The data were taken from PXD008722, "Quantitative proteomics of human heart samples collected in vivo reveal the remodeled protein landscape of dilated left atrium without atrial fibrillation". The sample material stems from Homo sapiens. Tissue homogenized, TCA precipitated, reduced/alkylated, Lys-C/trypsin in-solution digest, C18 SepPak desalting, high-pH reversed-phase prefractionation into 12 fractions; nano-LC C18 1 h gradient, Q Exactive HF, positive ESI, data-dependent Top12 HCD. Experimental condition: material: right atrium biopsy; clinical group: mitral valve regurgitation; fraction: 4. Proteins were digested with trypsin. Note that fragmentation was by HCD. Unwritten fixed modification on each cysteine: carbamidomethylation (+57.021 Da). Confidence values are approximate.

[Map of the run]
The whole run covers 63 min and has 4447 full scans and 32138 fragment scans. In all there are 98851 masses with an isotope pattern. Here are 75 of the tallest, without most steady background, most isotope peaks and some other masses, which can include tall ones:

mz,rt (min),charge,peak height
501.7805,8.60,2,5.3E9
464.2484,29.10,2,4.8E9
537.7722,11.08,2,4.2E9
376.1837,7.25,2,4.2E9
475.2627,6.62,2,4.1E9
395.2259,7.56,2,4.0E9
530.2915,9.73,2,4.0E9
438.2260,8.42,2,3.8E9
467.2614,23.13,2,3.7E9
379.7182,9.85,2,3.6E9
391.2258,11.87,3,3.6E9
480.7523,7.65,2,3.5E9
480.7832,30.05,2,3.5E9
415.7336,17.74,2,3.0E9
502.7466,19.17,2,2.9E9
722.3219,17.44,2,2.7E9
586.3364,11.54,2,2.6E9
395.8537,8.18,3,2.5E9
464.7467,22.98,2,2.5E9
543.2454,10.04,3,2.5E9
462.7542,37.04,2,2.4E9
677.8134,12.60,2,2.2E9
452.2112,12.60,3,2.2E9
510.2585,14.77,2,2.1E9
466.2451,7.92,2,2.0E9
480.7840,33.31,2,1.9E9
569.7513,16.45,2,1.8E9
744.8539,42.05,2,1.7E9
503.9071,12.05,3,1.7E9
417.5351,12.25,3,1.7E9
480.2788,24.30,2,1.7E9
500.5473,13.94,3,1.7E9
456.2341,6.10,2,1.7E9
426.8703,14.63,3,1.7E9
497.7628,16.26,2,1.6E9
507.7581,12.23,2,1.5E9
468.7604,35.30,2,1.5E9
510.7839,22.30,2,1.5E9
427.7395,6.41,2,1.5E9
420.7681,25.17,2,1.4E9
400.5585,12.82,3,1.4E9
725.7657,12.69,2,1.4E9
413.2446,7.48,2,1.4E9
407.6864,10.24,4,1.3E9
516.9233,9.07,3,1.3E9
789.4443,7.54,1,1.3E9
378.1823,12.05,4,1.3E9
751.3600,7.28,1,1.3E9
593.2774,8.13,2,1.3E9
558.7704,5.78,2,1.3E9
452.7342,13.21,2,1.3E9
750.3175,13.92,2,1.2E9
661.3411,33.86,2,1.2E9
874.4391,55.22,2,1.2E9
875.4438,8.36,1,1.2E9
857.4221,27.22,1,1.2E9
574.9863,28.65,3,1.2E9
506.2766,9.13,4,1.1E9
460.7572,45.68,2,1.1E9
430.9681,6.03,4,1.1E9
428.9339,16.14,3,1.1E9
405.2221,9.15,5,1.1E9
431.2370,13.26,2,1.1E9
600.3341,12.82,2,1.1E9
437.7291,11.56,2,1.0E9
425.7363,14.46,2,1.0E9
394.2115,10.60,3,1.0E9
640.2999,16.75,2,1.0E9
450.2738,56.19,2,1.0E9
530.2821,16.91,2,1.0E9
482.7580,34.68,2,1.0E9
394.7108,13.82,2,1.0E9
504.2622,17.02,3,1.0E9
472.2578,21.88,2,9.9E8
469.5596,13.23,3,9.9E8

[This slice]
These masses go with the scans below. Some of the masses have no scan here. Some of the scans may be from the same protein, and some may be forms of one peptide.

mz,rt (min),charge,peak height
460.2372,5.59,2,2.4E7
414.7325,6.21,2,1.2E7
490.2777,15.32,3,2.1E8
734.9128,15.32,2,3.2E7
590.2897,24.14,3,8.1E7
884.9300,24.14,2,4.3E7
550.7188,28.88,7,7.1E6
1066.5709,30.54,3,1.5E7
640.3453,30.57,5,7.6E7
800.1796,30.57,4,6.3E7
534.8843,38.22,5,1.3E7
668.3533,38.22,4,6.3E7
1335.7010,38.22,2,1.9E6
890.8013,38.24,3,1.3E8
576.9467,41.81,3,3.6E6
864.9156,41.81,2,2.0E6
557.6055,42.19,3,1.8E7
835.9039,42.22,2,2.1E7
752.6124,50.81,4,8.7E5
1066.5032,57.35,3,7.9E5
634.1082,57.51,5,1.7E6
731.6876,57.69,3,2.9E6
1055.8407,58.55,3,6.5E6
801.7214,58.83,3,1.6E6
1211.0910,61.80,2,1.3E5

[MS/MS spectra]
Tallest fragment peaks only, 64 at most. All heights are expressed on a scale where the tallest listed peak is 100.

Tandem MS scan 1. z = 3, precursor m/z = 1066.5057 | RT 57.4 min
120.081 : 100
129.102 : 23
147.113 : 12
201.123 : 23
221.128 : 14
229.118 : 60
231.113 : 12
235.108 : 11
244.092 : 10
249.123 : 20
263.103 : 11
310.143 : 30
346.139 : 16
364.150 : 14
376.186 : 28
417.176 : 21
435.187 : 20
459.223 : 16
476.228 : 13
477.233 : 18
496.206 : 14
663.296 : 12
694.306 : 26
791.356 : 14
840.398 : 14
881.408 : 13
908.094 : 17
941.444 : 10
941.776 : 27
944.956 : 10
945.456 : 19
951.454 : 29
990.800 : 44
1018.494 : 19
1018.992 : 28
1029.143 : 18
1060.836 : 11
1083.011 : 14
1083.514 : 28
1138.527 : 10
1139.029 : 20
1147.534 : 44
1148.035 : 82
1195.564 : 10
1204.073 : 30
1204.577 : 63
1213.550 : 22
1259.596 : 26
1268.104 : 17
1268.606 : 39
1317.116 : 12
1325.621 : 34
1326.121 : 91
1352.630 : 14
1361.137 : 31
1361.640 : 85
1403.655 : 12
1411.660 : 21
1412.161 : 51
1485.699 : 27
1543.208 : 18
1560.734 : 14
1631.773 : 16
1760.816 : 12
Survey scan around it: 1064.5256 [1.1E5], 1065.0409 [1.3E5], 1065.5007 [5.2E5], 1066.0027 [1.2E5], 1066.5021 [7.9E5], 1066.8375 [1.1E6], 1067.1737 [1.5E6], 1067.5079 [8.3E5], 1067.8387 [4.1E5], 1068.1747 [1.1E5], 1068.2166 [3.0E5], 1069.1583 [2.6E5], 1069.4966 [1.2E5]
Candidates, best first:
* IDFTADQIEEFKEAFSLFDRTPTGEM[Dioxidation]K [good]
Ions assigned:
147.113 → y1+ +K
310.143 → y2+ +M[Dioxidation]
496.206 → y4+ +GE
694.306 → y6+ +PT
951.454 → y8+ +RT
476.228 → y8++
1213.550 → y10+ +FD
1560.734 → y13+ +FSL
1631.773 → y14+ +A
1760.816 → y15+ +E
944.956 → y16++ +K
1018.494 → y17++ +F
1083.011 → y18++ +E
1147.534 → y19++ +E
1204.073 → y20++ +I
1268.104 → y21++ +Q
1325.621 → y22++ +D
1361.137 → y23++ +A
1411.660 → y24++ +T
941.444 → y24+++
229.118 → b2+ +ID
376.186 → b3+ +F
477.233 → b4+ +T
663.296 → b6+ +AD
791.356 → b7+ +Q
129.102 → y1-H2O+
1138.527 → y19-H2O++
1139.029 → y19-NH3++
1259.596 → y21-NH3++
1317.116 → y22-NH3++
1352.630 → y23-NH3++
459.223 → b4-H2O+
201.123 → a2+
1060.836 → precursor-NH3+++
221.128 → internal FT-CO
231.113 → internal FT-H2O
235.108 → internal FS
244.092 → internal DQ
249.123 → internal FT
263.103 → internal DF
346.139 → internal DFT-H2O
364.150 → internal DFT
435.187 → internal DFTA
120.081 → imm F
941.776 → y24+++ isotope
945.456 → y16++ isotope
1018.992 → y17++ isotope
1083.514 → y18++ isotope
1148.035 → y19++ isotope
1204.577 → y20++ isotope
1268.606 → y21++ isotope
1326.121 → y22++ isotope
1361.640 → y23++ isotope
1412.161 → y24++ isotope

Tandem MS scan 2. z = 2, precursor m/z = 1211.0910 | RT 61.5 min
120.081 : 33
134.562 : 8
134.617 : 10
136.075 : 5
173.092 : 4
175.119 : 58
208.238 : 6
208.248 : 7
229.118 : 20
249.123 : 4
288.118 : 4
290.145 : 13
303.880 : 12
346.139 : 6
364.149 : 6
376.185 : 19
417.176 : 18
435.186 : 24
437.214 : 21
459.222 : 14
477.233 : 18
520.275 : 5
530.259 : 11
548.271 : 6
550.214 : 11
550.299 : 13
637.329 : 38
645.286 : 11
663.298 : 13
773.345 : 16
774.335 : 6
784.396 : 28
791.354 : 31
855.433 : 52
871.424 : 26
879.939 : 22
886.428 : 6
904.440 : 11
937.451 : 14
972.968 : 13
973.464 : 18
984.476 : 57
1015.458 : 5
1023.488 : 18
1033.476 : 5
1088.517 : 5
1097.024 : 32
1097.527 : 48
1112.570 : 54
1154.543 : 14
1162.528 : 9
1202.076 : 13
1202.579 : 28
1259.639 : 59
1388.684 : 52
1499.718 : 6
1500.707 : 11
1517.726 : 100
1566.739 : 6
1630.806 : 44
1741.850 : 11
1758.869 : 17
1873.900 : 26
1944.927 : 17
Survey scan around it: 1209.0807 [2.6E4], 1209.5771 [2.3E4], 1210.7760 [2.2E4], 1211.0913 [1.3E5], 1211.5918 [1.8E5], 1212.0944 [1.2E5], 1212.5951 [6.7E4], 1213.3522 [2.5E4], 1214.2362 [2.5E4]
Against scan 1, the neutral mass is about 776.33 Da lighter. The peaks in common include that scan's b2+, b3+, b4+, b6+ and b7+. Moved by the same mass, divided by the ion's charge: that scan's y10+ to 437.214 (y3+ here), y13+ to 784.396 (y6+ here), y14+ to 855.433 (y7+ here), y15+ to 984.476 (y8+ here), y21++ to 879.939 (y14++ here).
Candidates, best first:
* IDFTADQIEEFKEAFSLFDR [good]
Ions assigned:
175.119 → y1+ +R
290.145 → y2+ +D
437.214 → y3+ +F
550.299 → y4+ +L
637.329 → y5+ +S
784.396 → y6+ +F
855.433 → y7+ +A
984.476 → y8+ +E
1112.570 → y9+ +K
1259.639 → y10+ +F
1388.684 → y11+ +E
1517.726 → y12+ +E
1630.806 → y13+ +I
1758.869 → y14+ +Q
879.939 → y14++
1873.900 → y15+ +D
937.451 → y15++
1944.927 → y16+ +A
972.968 → y16++
1023.488 → y17++ +T
1097.024 → y18++ +F
1154.543 → y19++ +D
229.118 → b2+ +ID
376.185 → b3+ +F
477.233 → b4+ +T
548.271 → b5+ +A
663.298 → b6+ +D
791.354 → b7+ +Q
904.440 → b8+ +I
1033.476 → b9+ +E
1162.528 → b10+ +E
1566.739 → b13+ +FKE
1499.718 → y12-H2O+
1500.707 → y12-NH3+
1741.850 → y14-NH3+
871.424 → y14-NH3++
1088.517 → y18-NH3++
459.222 → b4-H2O+
530.259 → b5-H2O+
645.286 → b6-H2O+
773.345 → b7-H2O+
774.335 → b7-NH3+
886.428 → b8-H2O+
520.275 → a5+
1202.076 → precursor-H2O++
1202.579 → precursor-NH3++
173.092 → internal TA
249.123 → internal FT
288.118 → internal TAD
346.139 → internal DFT-H2O
364.149 → internal DFT
435.186 → internal DFTA
120.081 → imm F
973.464 → y16++ isotope
1097.527 → y18++ isotope

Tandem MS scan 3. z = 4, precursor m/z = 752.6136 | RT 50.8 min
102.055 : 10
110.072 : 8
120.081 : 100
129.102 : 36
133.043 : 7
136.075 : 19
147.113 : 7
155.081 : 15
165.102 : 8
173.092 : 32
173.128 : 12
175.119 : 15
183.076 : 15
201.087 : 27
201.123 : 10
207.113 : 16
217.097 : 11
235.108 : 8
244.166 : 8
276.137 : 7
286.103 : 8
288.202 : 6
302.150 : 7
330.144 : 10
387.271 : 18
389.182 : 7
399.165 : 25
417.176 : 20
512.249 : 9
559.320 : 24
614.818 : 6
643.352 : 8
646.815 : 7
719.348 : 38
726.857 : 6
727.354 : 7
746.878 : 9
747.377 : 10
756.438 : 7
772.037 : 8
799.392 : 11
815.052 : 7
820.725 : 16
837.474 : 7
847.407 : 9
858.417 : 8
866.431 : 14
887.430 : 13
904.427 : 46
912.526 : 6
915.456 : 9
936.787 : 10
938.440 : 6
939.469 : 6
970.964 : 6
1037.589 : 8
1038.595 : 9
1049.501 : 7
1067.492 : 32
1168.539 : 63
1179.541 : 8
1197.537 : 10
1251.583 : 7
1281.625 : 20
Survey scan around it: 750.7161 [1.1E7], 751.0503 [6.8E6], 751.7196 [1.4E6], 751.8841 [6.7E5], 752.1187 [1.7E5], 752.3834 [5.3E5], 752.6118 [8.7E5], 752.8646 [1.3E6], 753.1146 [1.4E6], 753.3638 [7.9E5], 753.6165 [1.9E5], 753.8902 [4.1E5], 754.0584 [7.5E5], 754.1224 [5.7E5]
Candidates, best first:
* EAFSLFDRTPTGEM[Oxidation]KITYGQCGDVLR [firm]
Ions assigned:
175.119 → y1+ +R
288.202 → y2+ +L
387.271 → y3+ +V
559.320 → y5+ +GD
719.348 → y6+ +C
847.407 → y7+ +Q
904.427 → y8+ +G
1067.492 → y9+ +Y
1168.539 → y10+ +T
1281.625 → y11+ +I
820.725 → y21+++
858.417 → y22+++ +L
887.430 → y23+++ +S
201.087 → b2+ +EA
970.964 → b17++
183.076 → b2-H2O+
330.144 → b3-H2O+
417.176 → b4-H2O+
1049.501 → b9-H2O+
102.055 → a1+
173.092 → a2+
173.128 → internal SL-CO
201.123 → internal SL
207.113 → internal FS-CO
217.097 → internal FS-H2O
235.108 → internal FS
276.137 → internal M[Oxidation]K
120.081 → imm F
133.043 → imm C(cam)
136.075 → imm Y

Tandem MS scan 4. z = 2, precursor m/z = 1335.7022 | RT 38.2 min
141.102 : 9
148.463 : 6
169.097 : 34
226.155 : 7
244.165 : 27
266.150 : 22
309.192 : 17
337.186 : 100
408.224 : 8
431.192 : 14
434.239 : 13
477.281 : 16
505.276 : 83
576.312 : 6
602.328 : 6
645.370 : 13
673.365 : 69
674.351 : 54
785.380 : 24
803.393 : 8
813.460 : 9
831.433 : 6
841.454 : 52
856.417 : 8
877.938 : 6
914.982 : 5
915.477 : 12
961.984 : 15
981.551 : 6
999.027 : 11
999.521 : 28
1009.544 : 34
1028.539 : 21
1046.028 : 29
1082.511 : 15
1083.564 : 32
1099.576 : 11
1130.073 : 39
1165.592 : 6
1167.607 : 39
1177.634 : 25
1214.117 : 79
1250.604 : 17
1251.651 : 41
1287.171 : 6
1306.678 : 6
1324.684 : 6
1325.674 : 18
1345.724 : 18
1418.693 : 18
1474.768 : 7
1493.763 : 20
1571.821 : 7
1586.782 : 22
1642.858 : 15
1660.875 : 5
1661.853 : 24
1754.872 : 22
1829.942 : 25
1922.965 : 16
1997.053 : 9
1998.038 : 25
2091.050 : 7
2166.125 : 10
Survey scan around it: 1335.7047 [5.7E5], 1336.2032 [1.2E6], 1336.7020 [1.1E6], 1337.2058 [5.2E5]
Candidates, best first:
* PAPAPAPAPAPAPAPAPEAPKEPAFDPK [firm]
Ions assigned:
244.165 → y2+ +PK
674.351 → y6+
803.393 → y7+ +E
1028.539 → y9+ +PK
1099.576 → y10+ +A
1325.674 → y12+ +PE
1493.763 → y14+ +PA
1661.853 → y16+ +PA
831.433 → y16++
1829.942 → y18+ +PA
915.477 → y18++
1998.038 → y20+ +PA
999.521 → y20++
2166.125 → y22+ +PA
1083.564 → y22++
1167.607 → y24++ +PA
1251.651 → y26++ +PA
1287.171 → y27++ +A
169.097 → b2+ +PA
266.150 → b3+ +P
337.186 → b4+ +A
434.239 → b5+ +P
505.276 → b6+ +A
602.328 → b7+ +P
673.365 → b8+ +A
841.454 → b10+ +PA
1009.544 → b12+ +PA
1177.634 → b14+ +PA
1345.724 → b16+ +PA
1571.821 → b18+ +PE
1642.858 → b19+ +A
1997.053 → b22+ +PKE
999.027 → b22++
1214.117 → b26++
226.155 → y2-H2O+
785.380 → y7-H2O+
141.102 → a2+
309.192 → a4+
477.281 → a6+
645.370 → a8+
813.460 → a10+
981.551 → a12+
431.192 → internal PAFD

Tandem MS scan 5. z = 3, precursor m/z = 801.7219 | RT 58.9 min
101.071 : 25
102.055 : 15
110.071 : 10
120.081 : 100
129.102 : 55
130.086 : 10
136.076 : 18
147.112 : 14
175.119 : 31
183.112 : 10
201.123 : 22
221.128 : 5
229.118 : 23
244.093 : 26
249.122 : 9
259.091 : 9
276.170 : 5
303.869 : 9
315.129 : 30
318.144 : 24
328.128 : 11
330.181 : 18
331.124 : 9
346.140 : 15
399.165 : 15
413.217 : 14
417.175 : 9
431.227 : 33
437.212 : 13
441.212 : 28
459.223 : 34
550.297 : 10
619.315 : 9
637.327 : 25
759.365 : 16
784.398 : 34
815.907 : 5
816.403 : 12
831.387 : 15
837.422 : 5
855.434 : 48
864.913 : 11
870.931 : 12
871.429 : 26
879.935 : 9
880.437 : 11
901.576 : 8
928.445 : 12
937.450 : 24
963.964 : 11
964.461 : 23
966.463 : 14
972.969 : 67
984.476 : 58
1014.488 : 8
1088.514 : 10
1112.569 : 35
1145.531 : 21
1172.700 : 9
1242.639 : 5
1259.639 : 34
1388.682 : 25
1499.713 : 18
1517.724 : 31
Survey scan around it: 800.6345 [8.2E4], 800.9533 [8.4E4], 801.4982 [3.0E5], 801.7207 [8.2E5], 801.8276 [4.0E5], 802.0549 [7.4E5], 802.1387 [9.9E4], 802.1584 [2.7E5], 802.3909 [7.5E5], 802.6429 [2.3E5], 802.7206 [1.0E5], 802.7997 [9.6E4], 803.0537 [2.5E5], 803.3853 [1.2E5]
Against scan 2, the neutral mass is about 18.02 Da lighter. Recurring here: that scan's y8+, y9+, y10+, y11+, y12+, y14++, y15++ and y16++. Moved by the same mass, divided by the ion's charge: that scan's y17++ to 1014.488, y19++ to 1145.531.
Candidates, best first:
* IDFT[Dehydrated]ADQIEEFKEAFSLFDR [fair]
* IDFTAD[Dehydrated]QIEEFKEAFSLFDR [speculative]
Same sequence; the site is what is uncertain.
Ions assigned under the best match:
175.119 → y1+ +R
437.212 → y3+ +FD
550.297 → y4+ +L
637.327 → y5+ +S
784.398 → y6+ +F
855.434 → y7+ +A
984.476 → y8+ +E
1112.569 → y9+ +K
1259.639 → y10+ +F
1388.682 → y11+ +E
1517.724 → y12+ +E
759.365 → y12++
815.907 → y13++ +I
879.935 → y14++ +Q
937.450 → y15++ +D
972.969 → y16++ +A
1014.488 → y17++ +T[Dehydrated]
1145.531 → y19++ +DF
229.118 → b2+ +ID
459.223 → b4+ +FT[Dehydrated]
619.315 → y5-H2O+
837.422 → y7-H2O+
966.463 → y8-H2O+
1499.713 → y12-H2O+
870.931 → y14-H2O++
871.429 → y14-NH3++
928.445 → y15-H2O++
963.964 → y16-H2O++
964.461 → y16-NH3++
441.212 → b4-H2O+
201.123 → a2+
431.227 → a4+
244.093 → internal DQ
259.091 → internal EE
276.170 → internal FK
315.129 → internal ADQ
328.128 → internal DFT[Dehydrated]-H2O
346.140 → internal DFT[Dehydrated]
417.175 → internal DFT[Dehydrated]A
101.071 → imm Q
102.055 → imm E
120.081 → imm F
880.437 → y14++ isotope

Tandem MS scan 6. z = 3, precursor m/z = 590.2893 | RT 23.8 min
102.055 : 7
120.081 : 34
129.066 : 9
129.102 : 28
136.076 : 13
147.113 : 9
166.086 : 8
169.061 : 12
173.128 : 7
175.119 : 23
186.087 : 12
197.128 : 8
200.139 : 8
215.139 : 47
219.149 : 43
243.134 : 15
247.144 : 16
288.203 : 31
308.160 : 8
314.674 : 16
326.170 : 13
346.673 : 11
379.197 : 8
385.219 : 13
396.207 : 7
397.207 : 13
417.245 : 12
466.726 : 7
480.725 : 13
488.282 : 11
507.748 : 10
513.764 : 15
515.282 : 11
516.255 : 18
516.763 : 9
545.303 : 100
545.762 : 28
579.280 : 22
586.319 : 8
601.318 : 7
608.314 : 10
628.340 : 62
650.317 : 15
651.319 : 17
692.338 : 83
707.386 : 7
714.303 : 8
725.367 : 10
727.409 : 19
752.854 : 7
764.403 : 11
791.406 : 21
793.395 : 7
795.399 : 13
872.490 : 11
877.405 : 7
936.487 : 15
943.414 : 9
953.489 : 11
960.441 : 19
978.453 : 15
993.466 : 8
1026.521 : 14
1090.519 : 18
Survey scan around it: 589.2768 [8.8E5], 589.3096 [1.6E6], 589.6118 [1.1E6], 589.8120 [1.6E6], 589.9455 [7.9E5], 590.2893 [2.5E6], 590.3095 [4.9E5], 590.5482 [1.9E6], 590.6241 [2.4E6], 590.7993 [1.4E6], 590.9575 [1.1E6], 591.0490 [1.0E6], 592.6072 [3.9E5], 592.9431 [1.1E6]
Candidates, best first:
* VFDKESNGTVM[Oxidation]GAELR [firm]
Ions assigned:
175.119 → y1+ +R
288.203 → y2+ +L
417.245 → y3+ +E
488.282 → y4+ +A
545.303 → y5+ +G
692.338 → y6+ +M[Oxidation]
346.673 → y6++
791.406 → y7+ +V
396.207 → y7++
247.144 → b2+ +VF
877.405 → b8+
978.453 → b9+ +T
628.340 → y6-CH4SO+
314.674 → y6-CH4SO++
727.409 → y7-CH4SO+
466.726 → y9-NH3++
752.854 → y14-H2O++
960.441 → b9-H2O+
480.725 → b9-H2O++
219.149 → a2+
129.066 → internal GA
215.139 → internal EL-CO
243.134 → internal EL
102.055 → imm E
120.081 → imm F

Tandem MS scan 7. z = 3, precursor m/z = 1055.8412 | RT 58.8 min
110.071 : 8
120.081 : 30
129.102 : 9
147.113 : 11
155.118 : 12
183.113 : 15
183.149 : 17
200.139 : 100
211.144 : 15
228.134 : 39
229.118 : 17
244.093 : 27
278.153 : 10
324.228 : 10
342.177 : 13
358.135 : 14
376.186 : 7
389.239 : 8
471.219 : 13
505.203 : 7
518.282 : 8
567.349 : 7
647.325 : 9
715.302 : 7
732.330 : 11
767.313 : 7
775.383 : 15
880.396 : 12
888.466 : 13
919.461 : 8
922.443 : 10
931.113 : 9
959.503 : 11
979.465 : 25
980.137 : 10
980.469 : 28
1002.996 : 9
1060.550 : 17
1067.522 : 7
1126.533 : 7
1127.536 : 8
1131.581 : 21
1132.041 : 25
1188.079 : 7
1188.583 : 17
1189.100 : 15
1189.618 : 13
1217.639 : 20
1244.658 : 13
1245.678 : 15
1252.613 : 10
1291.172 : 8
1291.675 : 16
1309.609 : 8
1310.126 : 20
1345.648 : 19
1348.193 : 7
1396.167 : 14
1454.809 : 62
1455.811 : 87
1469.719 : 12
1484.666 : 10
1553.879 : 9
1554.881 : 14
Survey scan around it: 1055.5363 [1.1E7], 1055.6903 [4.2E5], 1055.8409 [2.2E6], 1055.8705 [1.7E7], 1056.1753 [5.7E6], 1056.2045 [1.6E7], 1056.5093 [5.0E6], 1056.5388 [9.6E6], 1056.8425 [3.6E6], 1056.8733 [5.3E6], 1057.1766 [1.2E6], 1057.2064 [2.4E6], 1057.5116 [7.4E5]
Against scan 1, this peptide measures about 31.99 Da lighter. Shared peaks include that scan's b2+, b3+ and y1+. Moved by the same mass, divided by the ion's charge: that scan's y2+ to 278.153, y8+ to 919.461, y20++ to 1188.079.
Candidates, best first:
* IDFTADQIEEFKEAFSLFDRTPTGEMK [good]
Ions assigned:
147.113 → y1+ +K
278.153 → y2+ +M
919.461 → y8+
1188.079 → y20++
229.118 → b2+ +ID
376.186 → b3+ +F
1252.613 → b21++
129.102 → y1-H2O+
120.081 → imm F
1188.583 → y20++ isotope

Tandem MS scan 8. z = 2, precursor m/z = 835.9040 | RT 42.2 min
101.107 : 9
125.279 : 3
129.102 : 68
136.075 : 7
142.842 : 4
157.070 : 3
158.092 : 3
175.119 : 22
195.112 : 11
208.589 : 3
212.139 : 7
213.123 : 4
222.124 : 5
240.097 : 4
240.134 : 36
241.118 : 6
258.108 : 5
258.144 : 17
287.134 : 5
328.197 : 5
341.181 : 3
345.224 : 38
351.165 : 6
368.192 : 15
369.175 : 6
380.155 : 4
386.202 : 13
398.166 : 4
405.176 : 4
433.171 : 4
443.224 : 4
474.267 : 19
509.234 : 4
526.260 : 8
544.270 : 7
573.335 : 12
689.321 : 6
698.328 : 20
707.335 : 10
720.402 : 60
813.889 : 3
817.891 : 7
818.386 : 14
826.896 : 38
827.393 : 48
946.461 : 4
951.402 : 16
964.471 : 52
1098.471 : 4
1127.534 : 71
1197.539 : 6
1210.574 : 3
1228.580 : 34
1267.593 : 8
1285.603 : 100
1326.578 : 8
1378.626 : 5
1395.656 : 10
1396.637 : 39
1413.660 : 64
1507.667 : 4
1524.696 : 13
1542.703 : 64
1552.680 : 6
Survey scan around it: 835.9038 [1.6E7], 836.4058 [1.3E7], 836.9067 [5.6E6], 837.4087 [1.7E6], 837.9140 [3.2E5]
Candidates, best first:
* KEQGTYEDFVEGLR [firm]
Ions assigned:
175.119 → y1+ +R
345.224 → y3+ +GL
474.267 → y4+ +E
573.335 → y5+ +V
720.402 → y6+ +F
964.471 → y8+ +ED
1127.534 → y9+ +Y
1228.580 → y10+ +T
1285.603 → y11+ +G
1413.660 → y12+ +Q
1542.703 → y13+ +E
258.144 → b2+ +KE
386.202 → b3+ +Q
443.224 → b4+ +G
544.270 → b5+ +T
707.335 → b6+ +Y
951.402 → b8+ +ED
1098.471 → b9+ +F
1197.539 → b10+ +V
1326.578 → b11+ +E
158.092 → y1-NH3+
328.197 → y3-NH3+
946.461 → y8-H2O+
1210.574 → y10-H2O+
1267.593 → y11-H2O+
1395.656 → y12-H2O+
1396.637 → y12-NH3+
698.328 → y12-H2O++
1524.696 → y13-H2O+
240.134 → b2-H2O+
241.118 → b2-NH3+
368.192 → b3-H2O+
369.175 → b3-NH3+
526.260 → b5-H2O+
689.321 → b6-H2O+
101.107 → a1+
826.896 → precursor-H2O++
827.393 → precursor-NH3++
240.097 → internal EQ-H2O
258.108 → internal EQ
287.134 → internal QGT
136.075 → imm Y

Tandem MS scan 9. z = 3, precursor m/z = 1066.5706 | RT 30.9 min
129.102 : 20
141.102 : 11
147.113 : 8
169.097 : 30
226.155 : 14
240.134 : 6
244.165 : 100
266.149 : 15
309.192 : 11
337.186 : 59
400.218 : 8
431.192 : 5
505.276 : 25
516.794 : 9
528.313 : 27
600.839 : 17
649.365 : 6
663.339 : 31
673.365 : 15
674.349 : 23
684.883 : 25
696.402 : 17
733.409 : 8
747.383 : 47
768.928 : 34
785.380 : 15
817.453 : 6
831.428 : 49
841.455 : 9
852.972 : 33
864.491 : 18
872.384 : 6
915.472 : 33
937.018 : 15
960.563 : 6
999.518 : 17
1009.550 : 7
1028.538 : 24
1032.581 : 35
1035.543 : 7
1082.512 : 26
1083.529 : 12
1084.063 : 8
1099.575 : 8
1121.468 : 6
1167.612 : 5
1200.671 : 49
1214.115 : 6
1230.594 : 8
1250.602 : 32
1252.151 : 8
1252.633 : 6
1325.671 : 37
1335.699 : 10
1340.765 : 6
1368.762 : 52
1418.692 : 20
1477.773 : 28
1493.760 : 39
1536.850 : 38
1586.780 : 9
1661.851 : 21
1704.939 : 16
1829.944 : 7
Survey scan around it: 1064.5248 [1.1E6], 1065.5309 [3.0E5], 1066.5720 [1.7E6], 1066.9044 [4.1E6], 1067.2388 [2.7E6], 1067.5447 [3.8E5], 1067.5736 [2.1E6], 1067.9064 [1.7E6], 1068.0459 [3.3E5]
Compared with scan 4, this peptide measures about 527.30 Da heavier. Recurring here: scan 4's y12+, y14+, y16+, y16++, y18+, y18++, y20++ and y24++. Shifted by that mass: scan 4's b2+ to 696.402 (b7+ here), b4+ to 864.491 (b9+ here), b6+ to 1032.581 (b11+ here), b8+ to 1200.671 (b13+ here), b10+ to 1368.762 (b15+ here).
Candidates, best first:
* KEAAKPAPAPAPAPAPAPAPAPEAPKEPAFDPK [firm]
Ions assigned:
147.113 → y1+ +K
244.165 → y2+ +P
674.349 → y6+
1028.538 → y9+ +PKE
1099.575 → y10+ +A
1325.671 → y12+ +PE
663.339 → y12++
1493.760 → y14+ +PA
747.383 → y14++
1661.851 → y16+ +PA
831.428 → y16++
1829.944 → y18+ +PA
915.472 → y18++
999.518 → y20++ +PA
1167.612 → y24++
1335.699 → y28++
400.218 → b4+
528.313 → b5+ +K
696.402 → b7+ +PA
864.491 → b9+ +PA
1032.581 → b11+ +PA
516.794 → b11++
1200.671 → b13+ +PA
600.839 → b13++
649.365 → b14++ +P
1368.762 → b15+ +A
684.883 → b15++
733.409 → b16++ +P
1536.850 → b17+ +A
768.928 → b17++
817.453 → b18++ +P
1704.939 → b19+ +A
852.972 → b19++
937.018 → b21++ +PA
1477.773 → b31++
129.102 → y1-H2O+
226.155 → y2-H2O+
785.380 → y7-H2O+
240.134 → b2-H2O+
1340.765 → a15+
141.102 → internal PA-CO
169.097 → internal PA
266.149 → internal PAP
337.186 → internal PAPA
431.192 → internal PAFD
505.276 → internal PAPAPA

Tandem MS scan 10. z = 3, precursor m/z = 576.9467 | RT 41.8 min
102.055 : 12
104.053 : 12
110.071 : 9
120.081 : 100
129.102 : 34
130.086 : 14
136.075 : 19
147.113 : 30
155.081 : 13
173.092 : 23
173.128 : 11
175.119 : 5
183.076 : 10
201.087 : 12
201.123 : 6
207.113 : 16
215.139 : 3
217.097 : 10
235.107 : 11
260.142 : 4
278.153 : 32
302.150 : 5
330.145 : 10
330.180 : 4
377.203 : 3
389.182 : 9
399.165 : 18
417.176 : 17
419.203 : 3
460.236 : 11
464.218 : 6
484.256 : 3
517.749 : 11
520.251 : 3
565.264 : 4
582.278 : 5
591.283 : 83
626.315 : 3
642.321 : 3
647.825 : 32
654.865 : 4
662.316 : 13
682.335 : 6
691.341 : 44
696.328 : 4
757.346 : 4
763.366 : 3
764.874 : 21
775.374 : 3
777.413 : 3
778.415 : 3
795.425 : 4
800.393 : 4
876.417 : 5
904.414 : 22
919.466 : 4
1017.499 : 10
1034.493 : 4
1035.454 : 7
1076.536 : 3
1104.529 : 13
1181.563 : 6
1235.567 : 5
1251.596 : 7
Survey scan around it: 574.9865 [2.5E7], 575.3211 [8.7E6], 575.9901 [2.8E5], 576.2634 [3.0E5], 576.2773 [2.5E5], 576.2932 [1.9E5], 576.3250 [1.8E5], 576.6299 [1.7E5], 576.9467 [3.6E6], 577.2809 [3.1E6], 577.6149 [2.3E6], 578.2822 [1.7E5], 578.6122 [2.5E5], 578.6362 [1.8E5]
Compared with scan 7, this peptide measures about 1436.68 Da lighter. Recurring here: scan 7's y1+, y2+ and y8+.
Candidates, best first:
* EAFSLFDRTPTGEMK [firm]
Ions assigned:
147.113 → y1+ +K
278.153 → y2+ +M
464.218 → y4+ +GE
565.264 → y5+ +T
662.316 → y6+ +P
763.366 → y7+ +T
919.466 → y8+ +R
460.236 → y8++
1034.493 → y9+ +D
517.749 → y9++
1181.563 → y10+ +F
591.283 → y10++
647.825 → y11++ +L
691.341 → y12++ +S
764.874 → y13++ +F
800.393 → y14++ +A
201.087 → b2+ +EA
129.102 → y1-H2O+
130.086 → y1-NH3+
260.142 → y2-H2O+
389.182 → y3-H2O+
582.278 → y10-H2O++
682.335 → y12-H2O++
183.076 → b2-H2O+
330.145 → b3-H2O+
417.176 → b4-H2O+
102.055 → a1+
173.092 → a2+
173.128 → internal SL-CO
201.123 → internal SL
207.113 → internal FS-CO
217.097 → internal FS-H2O
235.107 → internal FS
419.203 → internal FDR
520.251 → internal FDRT
104.053 → imm M
120.081 → imm F

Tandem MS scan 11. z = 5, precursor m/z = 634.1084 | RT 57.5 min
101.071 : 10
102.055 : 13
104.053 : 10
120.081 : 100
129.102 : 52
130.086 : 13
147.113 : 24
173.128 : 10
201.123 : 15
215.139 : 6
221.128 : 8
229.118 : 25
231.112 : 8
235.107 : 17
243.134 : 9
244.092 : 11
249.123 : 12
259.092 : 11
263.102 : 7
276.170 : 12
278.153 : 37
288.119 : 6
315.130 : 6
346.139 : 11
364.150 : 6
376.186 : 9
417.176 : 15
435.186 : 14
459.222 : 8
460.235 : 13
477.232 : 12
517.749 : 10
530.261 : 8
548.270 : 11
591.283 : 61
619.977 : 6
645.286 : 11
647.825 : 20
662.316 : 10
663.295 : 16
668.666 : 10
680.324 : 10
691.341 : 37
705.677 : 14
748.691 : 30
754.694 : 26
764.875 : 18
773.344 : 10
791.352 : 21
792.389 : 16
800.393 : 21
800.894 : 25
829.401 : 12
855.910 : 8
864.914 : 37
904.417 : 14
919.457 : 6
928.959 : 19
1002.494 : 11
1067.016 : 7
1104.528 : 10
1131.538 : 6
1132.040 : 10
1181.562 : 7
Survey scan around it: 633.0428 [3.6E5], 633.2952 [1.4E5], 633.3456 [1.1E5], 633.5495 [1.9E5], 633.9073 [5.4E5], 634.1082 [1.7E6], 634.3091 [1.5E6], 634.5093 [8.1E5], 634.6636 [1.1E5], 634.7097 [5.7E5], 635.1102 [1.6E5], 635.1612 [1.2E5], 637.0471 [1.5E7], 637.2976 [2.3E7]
Candidates, best first:
* IDFTADQIEEFKEAFSLFDRTPTGEMK via the M+1 peak [firm]
Ions assigned:
147.113 → y1+ +K
278.153 → y2+ +M
662.316 → y6+
919.457 → y8+ +RT
460.235 → y8++
517.749 → y9++ +D
1181.562 → y10+ +F
591.283 → y10++
647.825 → y11++ +L
691.341 → y12++ +S
764.875 → y13++ +F
800.393 → y14++ +A
864.914 → y15++ +E
928.959 → y16++ +K
1002.494 → y17++ +F
668.666 → y17+++
1067.016 → y18++ +E
1131.538 → y19++ +E
754.694 → y19+++
792.389 → y20+++ +I
229.118 → b2+ +ID
376.186 → b3+ +F
477.232 → b4+ +T
548.270 → b5+ +A
663.295 → b6+ +D
791.352 → b7+ +Q
129.102 → y1-H2O+
130.086 → y1-NH3+
855.910 → y15-H2O++
459.222 → b4-H2O+
530.261 → b5-H2O+
645.286 → b6-H2O+
773.344 → b7-H2O+
201.123 → a2+
215.139 → internal IE-CO
221.128 → internal FT-CO
231.112 → internal FT-H2O
235.107 → internal FS
243.134 → internal IE
244.092 → internal DQ
249.123 → internal FT
259.092 → internal EE
263.102 → internal DF
276.170 → internal FK
288.119 → internal TAD
315.130 → internal ADQ
346.139 → internal DFT-H2O
364.150 → internal DFT
435.186 → internal DFTA
101.071 → imm Q
102.055 → imm E
104.053 → imm M
120.081 → imm F
800.894 → y14++ isotope
1132.040 → y19++ isotope

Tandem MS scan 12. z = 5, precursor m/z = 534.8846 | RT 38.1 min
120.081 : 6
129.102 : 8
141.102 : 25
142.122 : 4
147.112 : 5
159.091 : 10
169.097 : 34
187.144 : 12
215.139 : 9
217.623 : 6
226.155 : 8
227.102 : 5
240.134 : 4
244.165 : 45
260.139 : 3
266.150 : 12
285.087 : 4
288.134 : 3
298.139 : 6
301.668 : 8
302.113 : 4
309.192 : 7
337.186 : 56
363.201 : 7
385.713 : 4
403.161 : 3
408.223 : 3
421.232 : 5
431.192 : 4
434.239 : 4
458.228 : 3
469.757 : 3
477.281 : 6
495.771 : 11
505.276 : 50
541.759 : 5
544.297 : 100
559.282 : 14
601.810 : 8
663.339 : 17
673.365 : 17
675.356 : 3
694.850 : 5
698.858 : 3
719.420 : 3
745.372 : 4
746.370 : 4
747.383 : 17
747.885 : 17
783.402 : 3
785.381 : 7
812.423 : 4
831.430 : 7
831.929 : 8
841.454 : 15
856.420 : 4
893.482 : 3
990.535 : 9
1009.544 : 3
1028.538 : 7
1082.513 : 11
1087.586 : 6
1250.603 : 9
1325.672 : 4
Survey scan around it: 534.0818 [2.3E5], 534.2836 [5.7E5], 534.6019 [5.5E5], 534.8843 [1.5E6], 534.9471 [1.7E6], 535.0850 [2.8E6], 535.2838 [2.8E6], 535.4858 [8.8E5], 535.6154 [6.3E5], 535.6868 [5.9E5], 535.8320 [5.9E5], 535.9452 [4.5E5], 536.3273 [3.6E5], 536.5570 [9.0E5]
Same neutral mass as scan 4, in a different charge state and at about the same time. Recurring here: scan 4's b6+, b8+, b10+, b12+, y2+, y9+, y12+ and y16++.
Candidates, best first:
* PAPAPAPAPAPAPAPAPEAPKEPAFDPK [firm]
Ions assigned:
147.112 → y1+ +K
244.165 → y2+ +P
1028.538 → y9+
1325.672 → y12+ +PEA
663.339 → y12++
698.858 → y13++ +A
747.383 → y14++ +P
831.430 → y16++ +PA
169.097 → b2+ +PA
266.150 → b3+ +P
337.186 → b4+ +A
434.239 → b5+ +P
505.276 → b6+ +A
673.365 → b8+ +PA
841.454 → b10+ +PA
1009.544 → b12+ +PA
129.102 → y1-H2O+
226.155 → y2-H2O+
559.282 → y5-H2O+
785.381 → y7-H2O+
141.102 → a2+
309.192 → a4+
477.281 → a6+
227.102 → internal PE
240.134 → internal APA
298.139 → internal APE
431.192 → internal PAFD
120.081 → imm F
747.885 → y14++ isotope
831.929 → y16++ isotope

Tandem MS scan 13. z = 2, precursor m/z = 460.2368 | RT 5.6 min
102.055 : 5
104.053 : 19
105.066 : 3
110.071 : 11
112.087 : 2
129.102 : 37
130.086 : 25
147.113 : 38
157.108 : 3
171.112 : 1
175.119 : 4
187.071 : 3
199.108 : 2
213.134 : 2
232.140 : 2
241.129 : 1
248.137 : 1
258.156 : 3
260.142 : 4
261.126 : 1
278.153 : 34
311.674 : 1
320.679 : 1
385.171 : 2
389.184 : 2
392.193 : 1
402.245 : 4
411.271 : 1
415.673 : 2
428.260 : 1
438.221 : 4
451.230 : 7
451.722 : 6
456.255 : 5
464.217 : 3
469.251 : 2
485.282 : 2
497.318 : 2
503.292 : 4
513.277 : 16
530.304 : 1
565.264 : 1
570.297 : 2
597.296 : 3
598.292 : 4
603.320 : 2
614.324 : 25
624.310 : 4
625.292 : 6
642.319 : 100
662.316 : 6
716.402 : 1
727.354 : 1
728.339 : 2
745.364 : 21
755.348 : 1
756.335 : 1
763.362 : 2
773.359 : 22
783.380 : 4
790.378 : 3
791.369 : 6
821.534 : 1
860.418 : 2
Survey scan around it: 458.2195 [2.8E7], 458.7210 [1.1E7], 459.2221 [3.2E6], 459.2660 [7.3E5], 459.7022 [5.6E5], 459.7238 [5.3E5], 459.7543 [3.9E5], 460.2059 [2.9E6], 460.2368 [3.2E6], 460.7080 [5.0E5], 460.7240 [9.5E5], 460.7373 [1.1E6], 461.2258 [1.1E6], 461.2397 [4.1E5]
Relative to scan 10, this peptide measures about 809.36 Da lighter. Shared peaks include that scan's y1+, y2+, y4+, y5+, y6+ and y7+.
Candidates, best first:
* RTPTGEMK [firm]
Ions assigned:
147.113 → y1+ +K
278.153 → y2+ +M
464.217 → y4+ +GE
565.264 → y5+ +T
662.316 → y6+ +P
763.362 → y7+ +T
258.156 → b2+ +RT
456.255 → b4+ +PT
513.277 → b5+ +G
642.319 → b6+ +E
773.359 → b7+ +M
129.102 → y1-H2O+
130.086 → y1-NH3+
260.142 → y2-H2O+
261.126 → y2-NH3+
389.184 → y3-H2O+
241.129 → b2-NH3+
248.137 → b5-H2O++
624.310 → b6-H2O+
625.292 → b6-NH3+
755.348 → b7-H2O+
756.335 → b7-NH3+
428.260 → a4+
485.282 → a5+
614.324 → a6+
745.364 → a7+
451.230 → precursor-H2O++
451.722 → precursor-NH3++
171.112 → internal TP-CO
187.071 → internal GE
199.108 → internal TP
385.171 → internal PTGE
102.055 → imm E
104.053 → imm M
112.087 → imm R-NH3

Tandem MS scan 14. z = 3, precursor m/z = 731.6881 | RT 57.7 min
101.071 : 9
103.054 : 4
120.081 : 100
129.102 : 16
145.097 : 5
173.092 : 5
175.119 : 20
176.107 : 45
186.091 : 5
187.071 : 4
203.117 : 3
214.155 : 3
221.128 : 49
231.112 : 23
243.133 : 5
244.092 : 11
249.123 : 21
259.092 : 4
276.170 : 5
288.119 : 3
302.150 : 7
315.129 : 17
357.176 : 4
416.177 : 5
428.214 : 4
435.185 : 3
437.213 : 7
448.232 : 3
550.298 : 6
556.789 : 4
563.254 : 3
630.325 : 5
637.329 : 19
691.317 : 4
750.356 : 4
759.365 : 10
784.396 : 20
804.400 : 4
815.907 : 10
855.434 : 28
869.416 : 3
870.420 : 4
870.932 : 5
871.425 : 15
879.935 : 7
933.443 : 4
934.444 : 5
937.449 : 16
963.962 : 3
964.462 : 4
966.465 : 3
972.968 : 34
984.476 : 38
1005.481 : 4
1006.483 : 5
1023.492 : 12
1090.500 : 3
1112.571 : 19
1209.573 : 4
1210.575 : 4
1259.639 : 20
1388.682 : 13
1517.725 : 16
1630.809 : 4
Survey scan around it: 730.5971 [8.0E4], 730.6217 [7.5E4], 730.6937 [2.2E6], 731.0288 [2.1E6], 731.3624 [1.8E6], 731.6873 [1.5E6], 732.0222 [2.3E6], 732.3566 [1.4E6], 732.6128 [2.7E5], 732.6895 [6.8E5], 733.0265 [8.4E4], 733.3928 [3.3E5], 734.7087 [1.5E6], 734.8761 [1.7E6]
Against scan 2, the neutral mass is about 228.12 Da lighter. The peaks in common include that scan's y10+, y11+, y12+, y13+, y14++, y15++, y16++ and y17++.
Candidates, best first:
* FTADQIEEFKEAFSLFDR [firm]
Ions assigned:
175.119 → y1+ +R
437.213 → y3+ +FD
550.298 → y4+ +L
637.329 → y5+ +S
784.396 → y6+ +F
855.434 → y7+ +A
984.476 → y8+ +E
1112.571 → y9+ +K
556.789 → y9++
1259.639 → y10+ +F
630.325 → y10++
1388.682 → y11+ +E
1517.725 → y12+ +E
759.365 → y12++
1630.809 → y13+ +I
815.907 → y13++
879.935 → y14++ +Q
937.449 → y15++ +D
972.968 → y16++ +A
1023.492 → y17++ +T
249.123 → b2+ +FT
435.185 → b4+ +AD
1209.573 → b10+
966.465 → y8-H2O+
750.356 → y12-H2O++
870.932 → y14-H2O++
871.425 → y14-NH3++
963.962 → y16-H2O++
964.462 → y16-NH3++
231.112 → b2-H2O+
302.150 → b3-H2O+
221.128 → a2+
145.097 → internal TA-CO
173.092 → internal TA
187.071 → internal AD
243.133 → internal IE
244.092 → internal DQ
259.092 → internal EE
276.170 → internal FK
288.119 → internal TAD
315.129 → internal ADQ
357.176 → internal DQI
416.177 → internal TADQ
428.214 → internal ADQI
101.071 → imm Q
120.081 → imm F
1210.575 → b10+ isotope

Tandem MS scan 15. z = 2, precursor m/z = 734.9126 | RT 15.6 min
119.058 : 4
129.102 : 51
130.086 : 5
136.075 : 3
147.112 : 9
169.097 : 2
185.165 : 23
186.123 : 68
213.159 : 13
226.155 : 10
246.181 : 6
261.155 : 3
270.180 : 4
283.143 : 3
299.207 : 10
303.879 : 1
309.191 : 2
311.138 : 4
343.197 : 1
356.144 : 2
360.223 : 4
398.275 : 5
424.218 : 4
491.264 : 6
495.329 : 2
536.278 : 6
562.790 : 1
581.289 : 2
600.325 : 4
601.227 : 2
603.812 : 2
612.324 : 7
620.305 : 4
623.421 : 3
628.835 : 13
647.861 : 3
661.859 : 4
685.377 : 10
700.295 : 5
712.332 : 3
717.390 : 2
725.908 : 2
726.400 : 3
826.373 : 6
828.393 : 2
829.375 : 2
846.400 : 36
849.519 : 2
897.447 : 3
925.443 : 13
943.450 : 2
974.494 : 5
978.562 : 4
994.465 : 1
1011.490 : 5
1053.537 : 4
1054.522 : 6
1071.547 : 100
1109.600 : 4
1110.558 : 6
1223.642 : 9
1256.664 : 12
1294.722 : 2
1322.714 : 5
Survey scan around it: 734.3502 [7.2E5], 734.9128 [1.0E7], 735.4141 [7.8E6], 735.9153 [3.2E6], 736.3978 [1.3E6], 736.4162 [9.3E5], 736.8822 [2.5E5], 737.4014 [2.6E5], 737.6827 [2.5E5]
Candidates, best first:
* VLGKPKPEEMNVK [firm]
Ions assigned:
147.112 → y1+ +K
246.181 → y2+ +V
360.223 → y3+ +N
491.264 → y4+ +M
620.305 → y5+ +E
846.400 → y7+ +PE
974.494 → y8+ +K
1071.547 → y9+ +P
536.278 → y9++
600.325 → y10++ +K
1256.664 → y11+ +G
628.835 → y11++
685.377 → y12++ +L
213.159 → b2+ +VL
270.180 → b3+ +G
398.275 → b4+ +K
495.329 → b5+ +P
623.421 → b6+ +K
849.519 → b8+ +PE
978.562 → b9+ +E
1109.600 → b10+ +M
1223.642 → b11+ +N
612.324 → b11++
1322.714 → b12+ +V
661.859 → b12++
129.102 → y1-H2O+
130.086 → y1-NH3+
343.197 → y3-NH3+
828.393 → y7-H2O+
829.375 → y7-NH3+
1053.537 → y9-H2O+
1054.522 → y9-NH3+
603.812 → b11-NH3++
185.165 → a2+
1294.722 → a12+
725.908 → precursor-H2O++
726.400 → precursor-NH3++
186.123 → internal GK
226.155 → internal KP
299.207 → internal LGK
356.144 → internal PEE
581.289 → internal PKPEE
601.227 → internal PEEMN
700.295 → internal PEEMNV
712.332 → internal PKPEEM

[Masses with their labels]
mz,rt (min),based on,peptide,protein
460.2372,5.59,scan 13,RTPTGEMK,MYL4
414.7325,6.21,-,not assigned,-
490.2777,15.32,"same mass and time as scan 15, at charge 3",VLGKPKPEEMNVK,MYL4
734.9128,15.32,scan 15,VLGKPKPEEMNVK,MYL4
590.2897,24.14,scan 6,VFDKESNGTVM[Oxidation]GAELR,MYL4
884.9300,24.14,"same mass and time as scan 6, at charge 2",VFDKESNGTVM[Oxidation]GAELR,MYL4
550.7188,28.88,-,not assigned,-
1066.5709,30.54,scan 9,KEAAKPAPAPAPAPAPAPAPAPEAPKEPAFDPK,MYL4
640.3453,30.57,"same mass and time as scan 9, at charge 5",KEAAKPAPAPAPAPAPAPAPAPEAPKEPAFDPK,MYL4
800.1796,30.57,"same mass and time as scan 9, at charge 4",KEAAKPAPAPAPAPAPAPAPAPEAPKEPAFDPK,MYL4
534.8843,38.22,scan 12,PAPAPAPAPAPAPAPAPEAPKEPAFDPK,MYL4
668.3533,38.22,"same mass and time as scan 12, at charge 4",PAPAPAPAPAPAPAPAPEAPKEPAFDPK,MYL4
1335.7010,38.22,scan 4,PAPAPAPAPAPAPAPAPEAPKEPAFDPK,MYL4
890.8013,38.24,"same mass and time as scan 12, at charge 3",PAPAPAPAPAPAPAPAPEAPKEPAFDPK,MYL4
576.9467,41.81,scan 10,EAFSLFDRTPTGEMK,MYL4
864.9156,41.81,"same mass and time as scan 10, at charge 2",EAFSLFDRTPTGEMK,MYL4
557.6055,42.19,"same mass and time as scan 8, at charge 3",KEQGTYEDFVEGLR,MYL4
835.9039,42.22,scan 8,KEQGTYEDFVEGLR,MYL4
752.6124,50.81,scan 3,EAFSLFDRTPTGEM[Oxidation]KITYGQCGDVLR,MYL4
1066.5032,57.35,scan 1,IDFTADQIEEFKEAFSLFDRTPTGEM[Dioxidation]K,MYL4
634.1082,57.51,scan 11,IDFTADQIEEFKEAFSLFDRTPTGEMK via the M+1 peak,MYL4
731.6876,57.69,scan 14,FTADQIEEFKEAFSLFDR,MYL4
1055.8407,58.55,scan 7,IDFTADQIEEFKEAFSLFDRTPTGEMK,MYL4
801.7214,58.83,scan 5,IDFT[Dehydrated]ADQIEEFKEAFSLFDR (site uncertain),MYL4
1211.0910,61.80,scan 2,IDFTADQIEEFKEAFSLFDR,MYL4

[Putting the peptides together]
- Scans 1, 2, 3, 4, 5, 6, 7, 8, 9, 10, 11, 12, 13, 14 and 15: 11 peptides of Myosin light chain 4 (MYL4, P12829). These scans cover residues 10-42, 46-83, 97-109 and 127-156 of its 197 residues.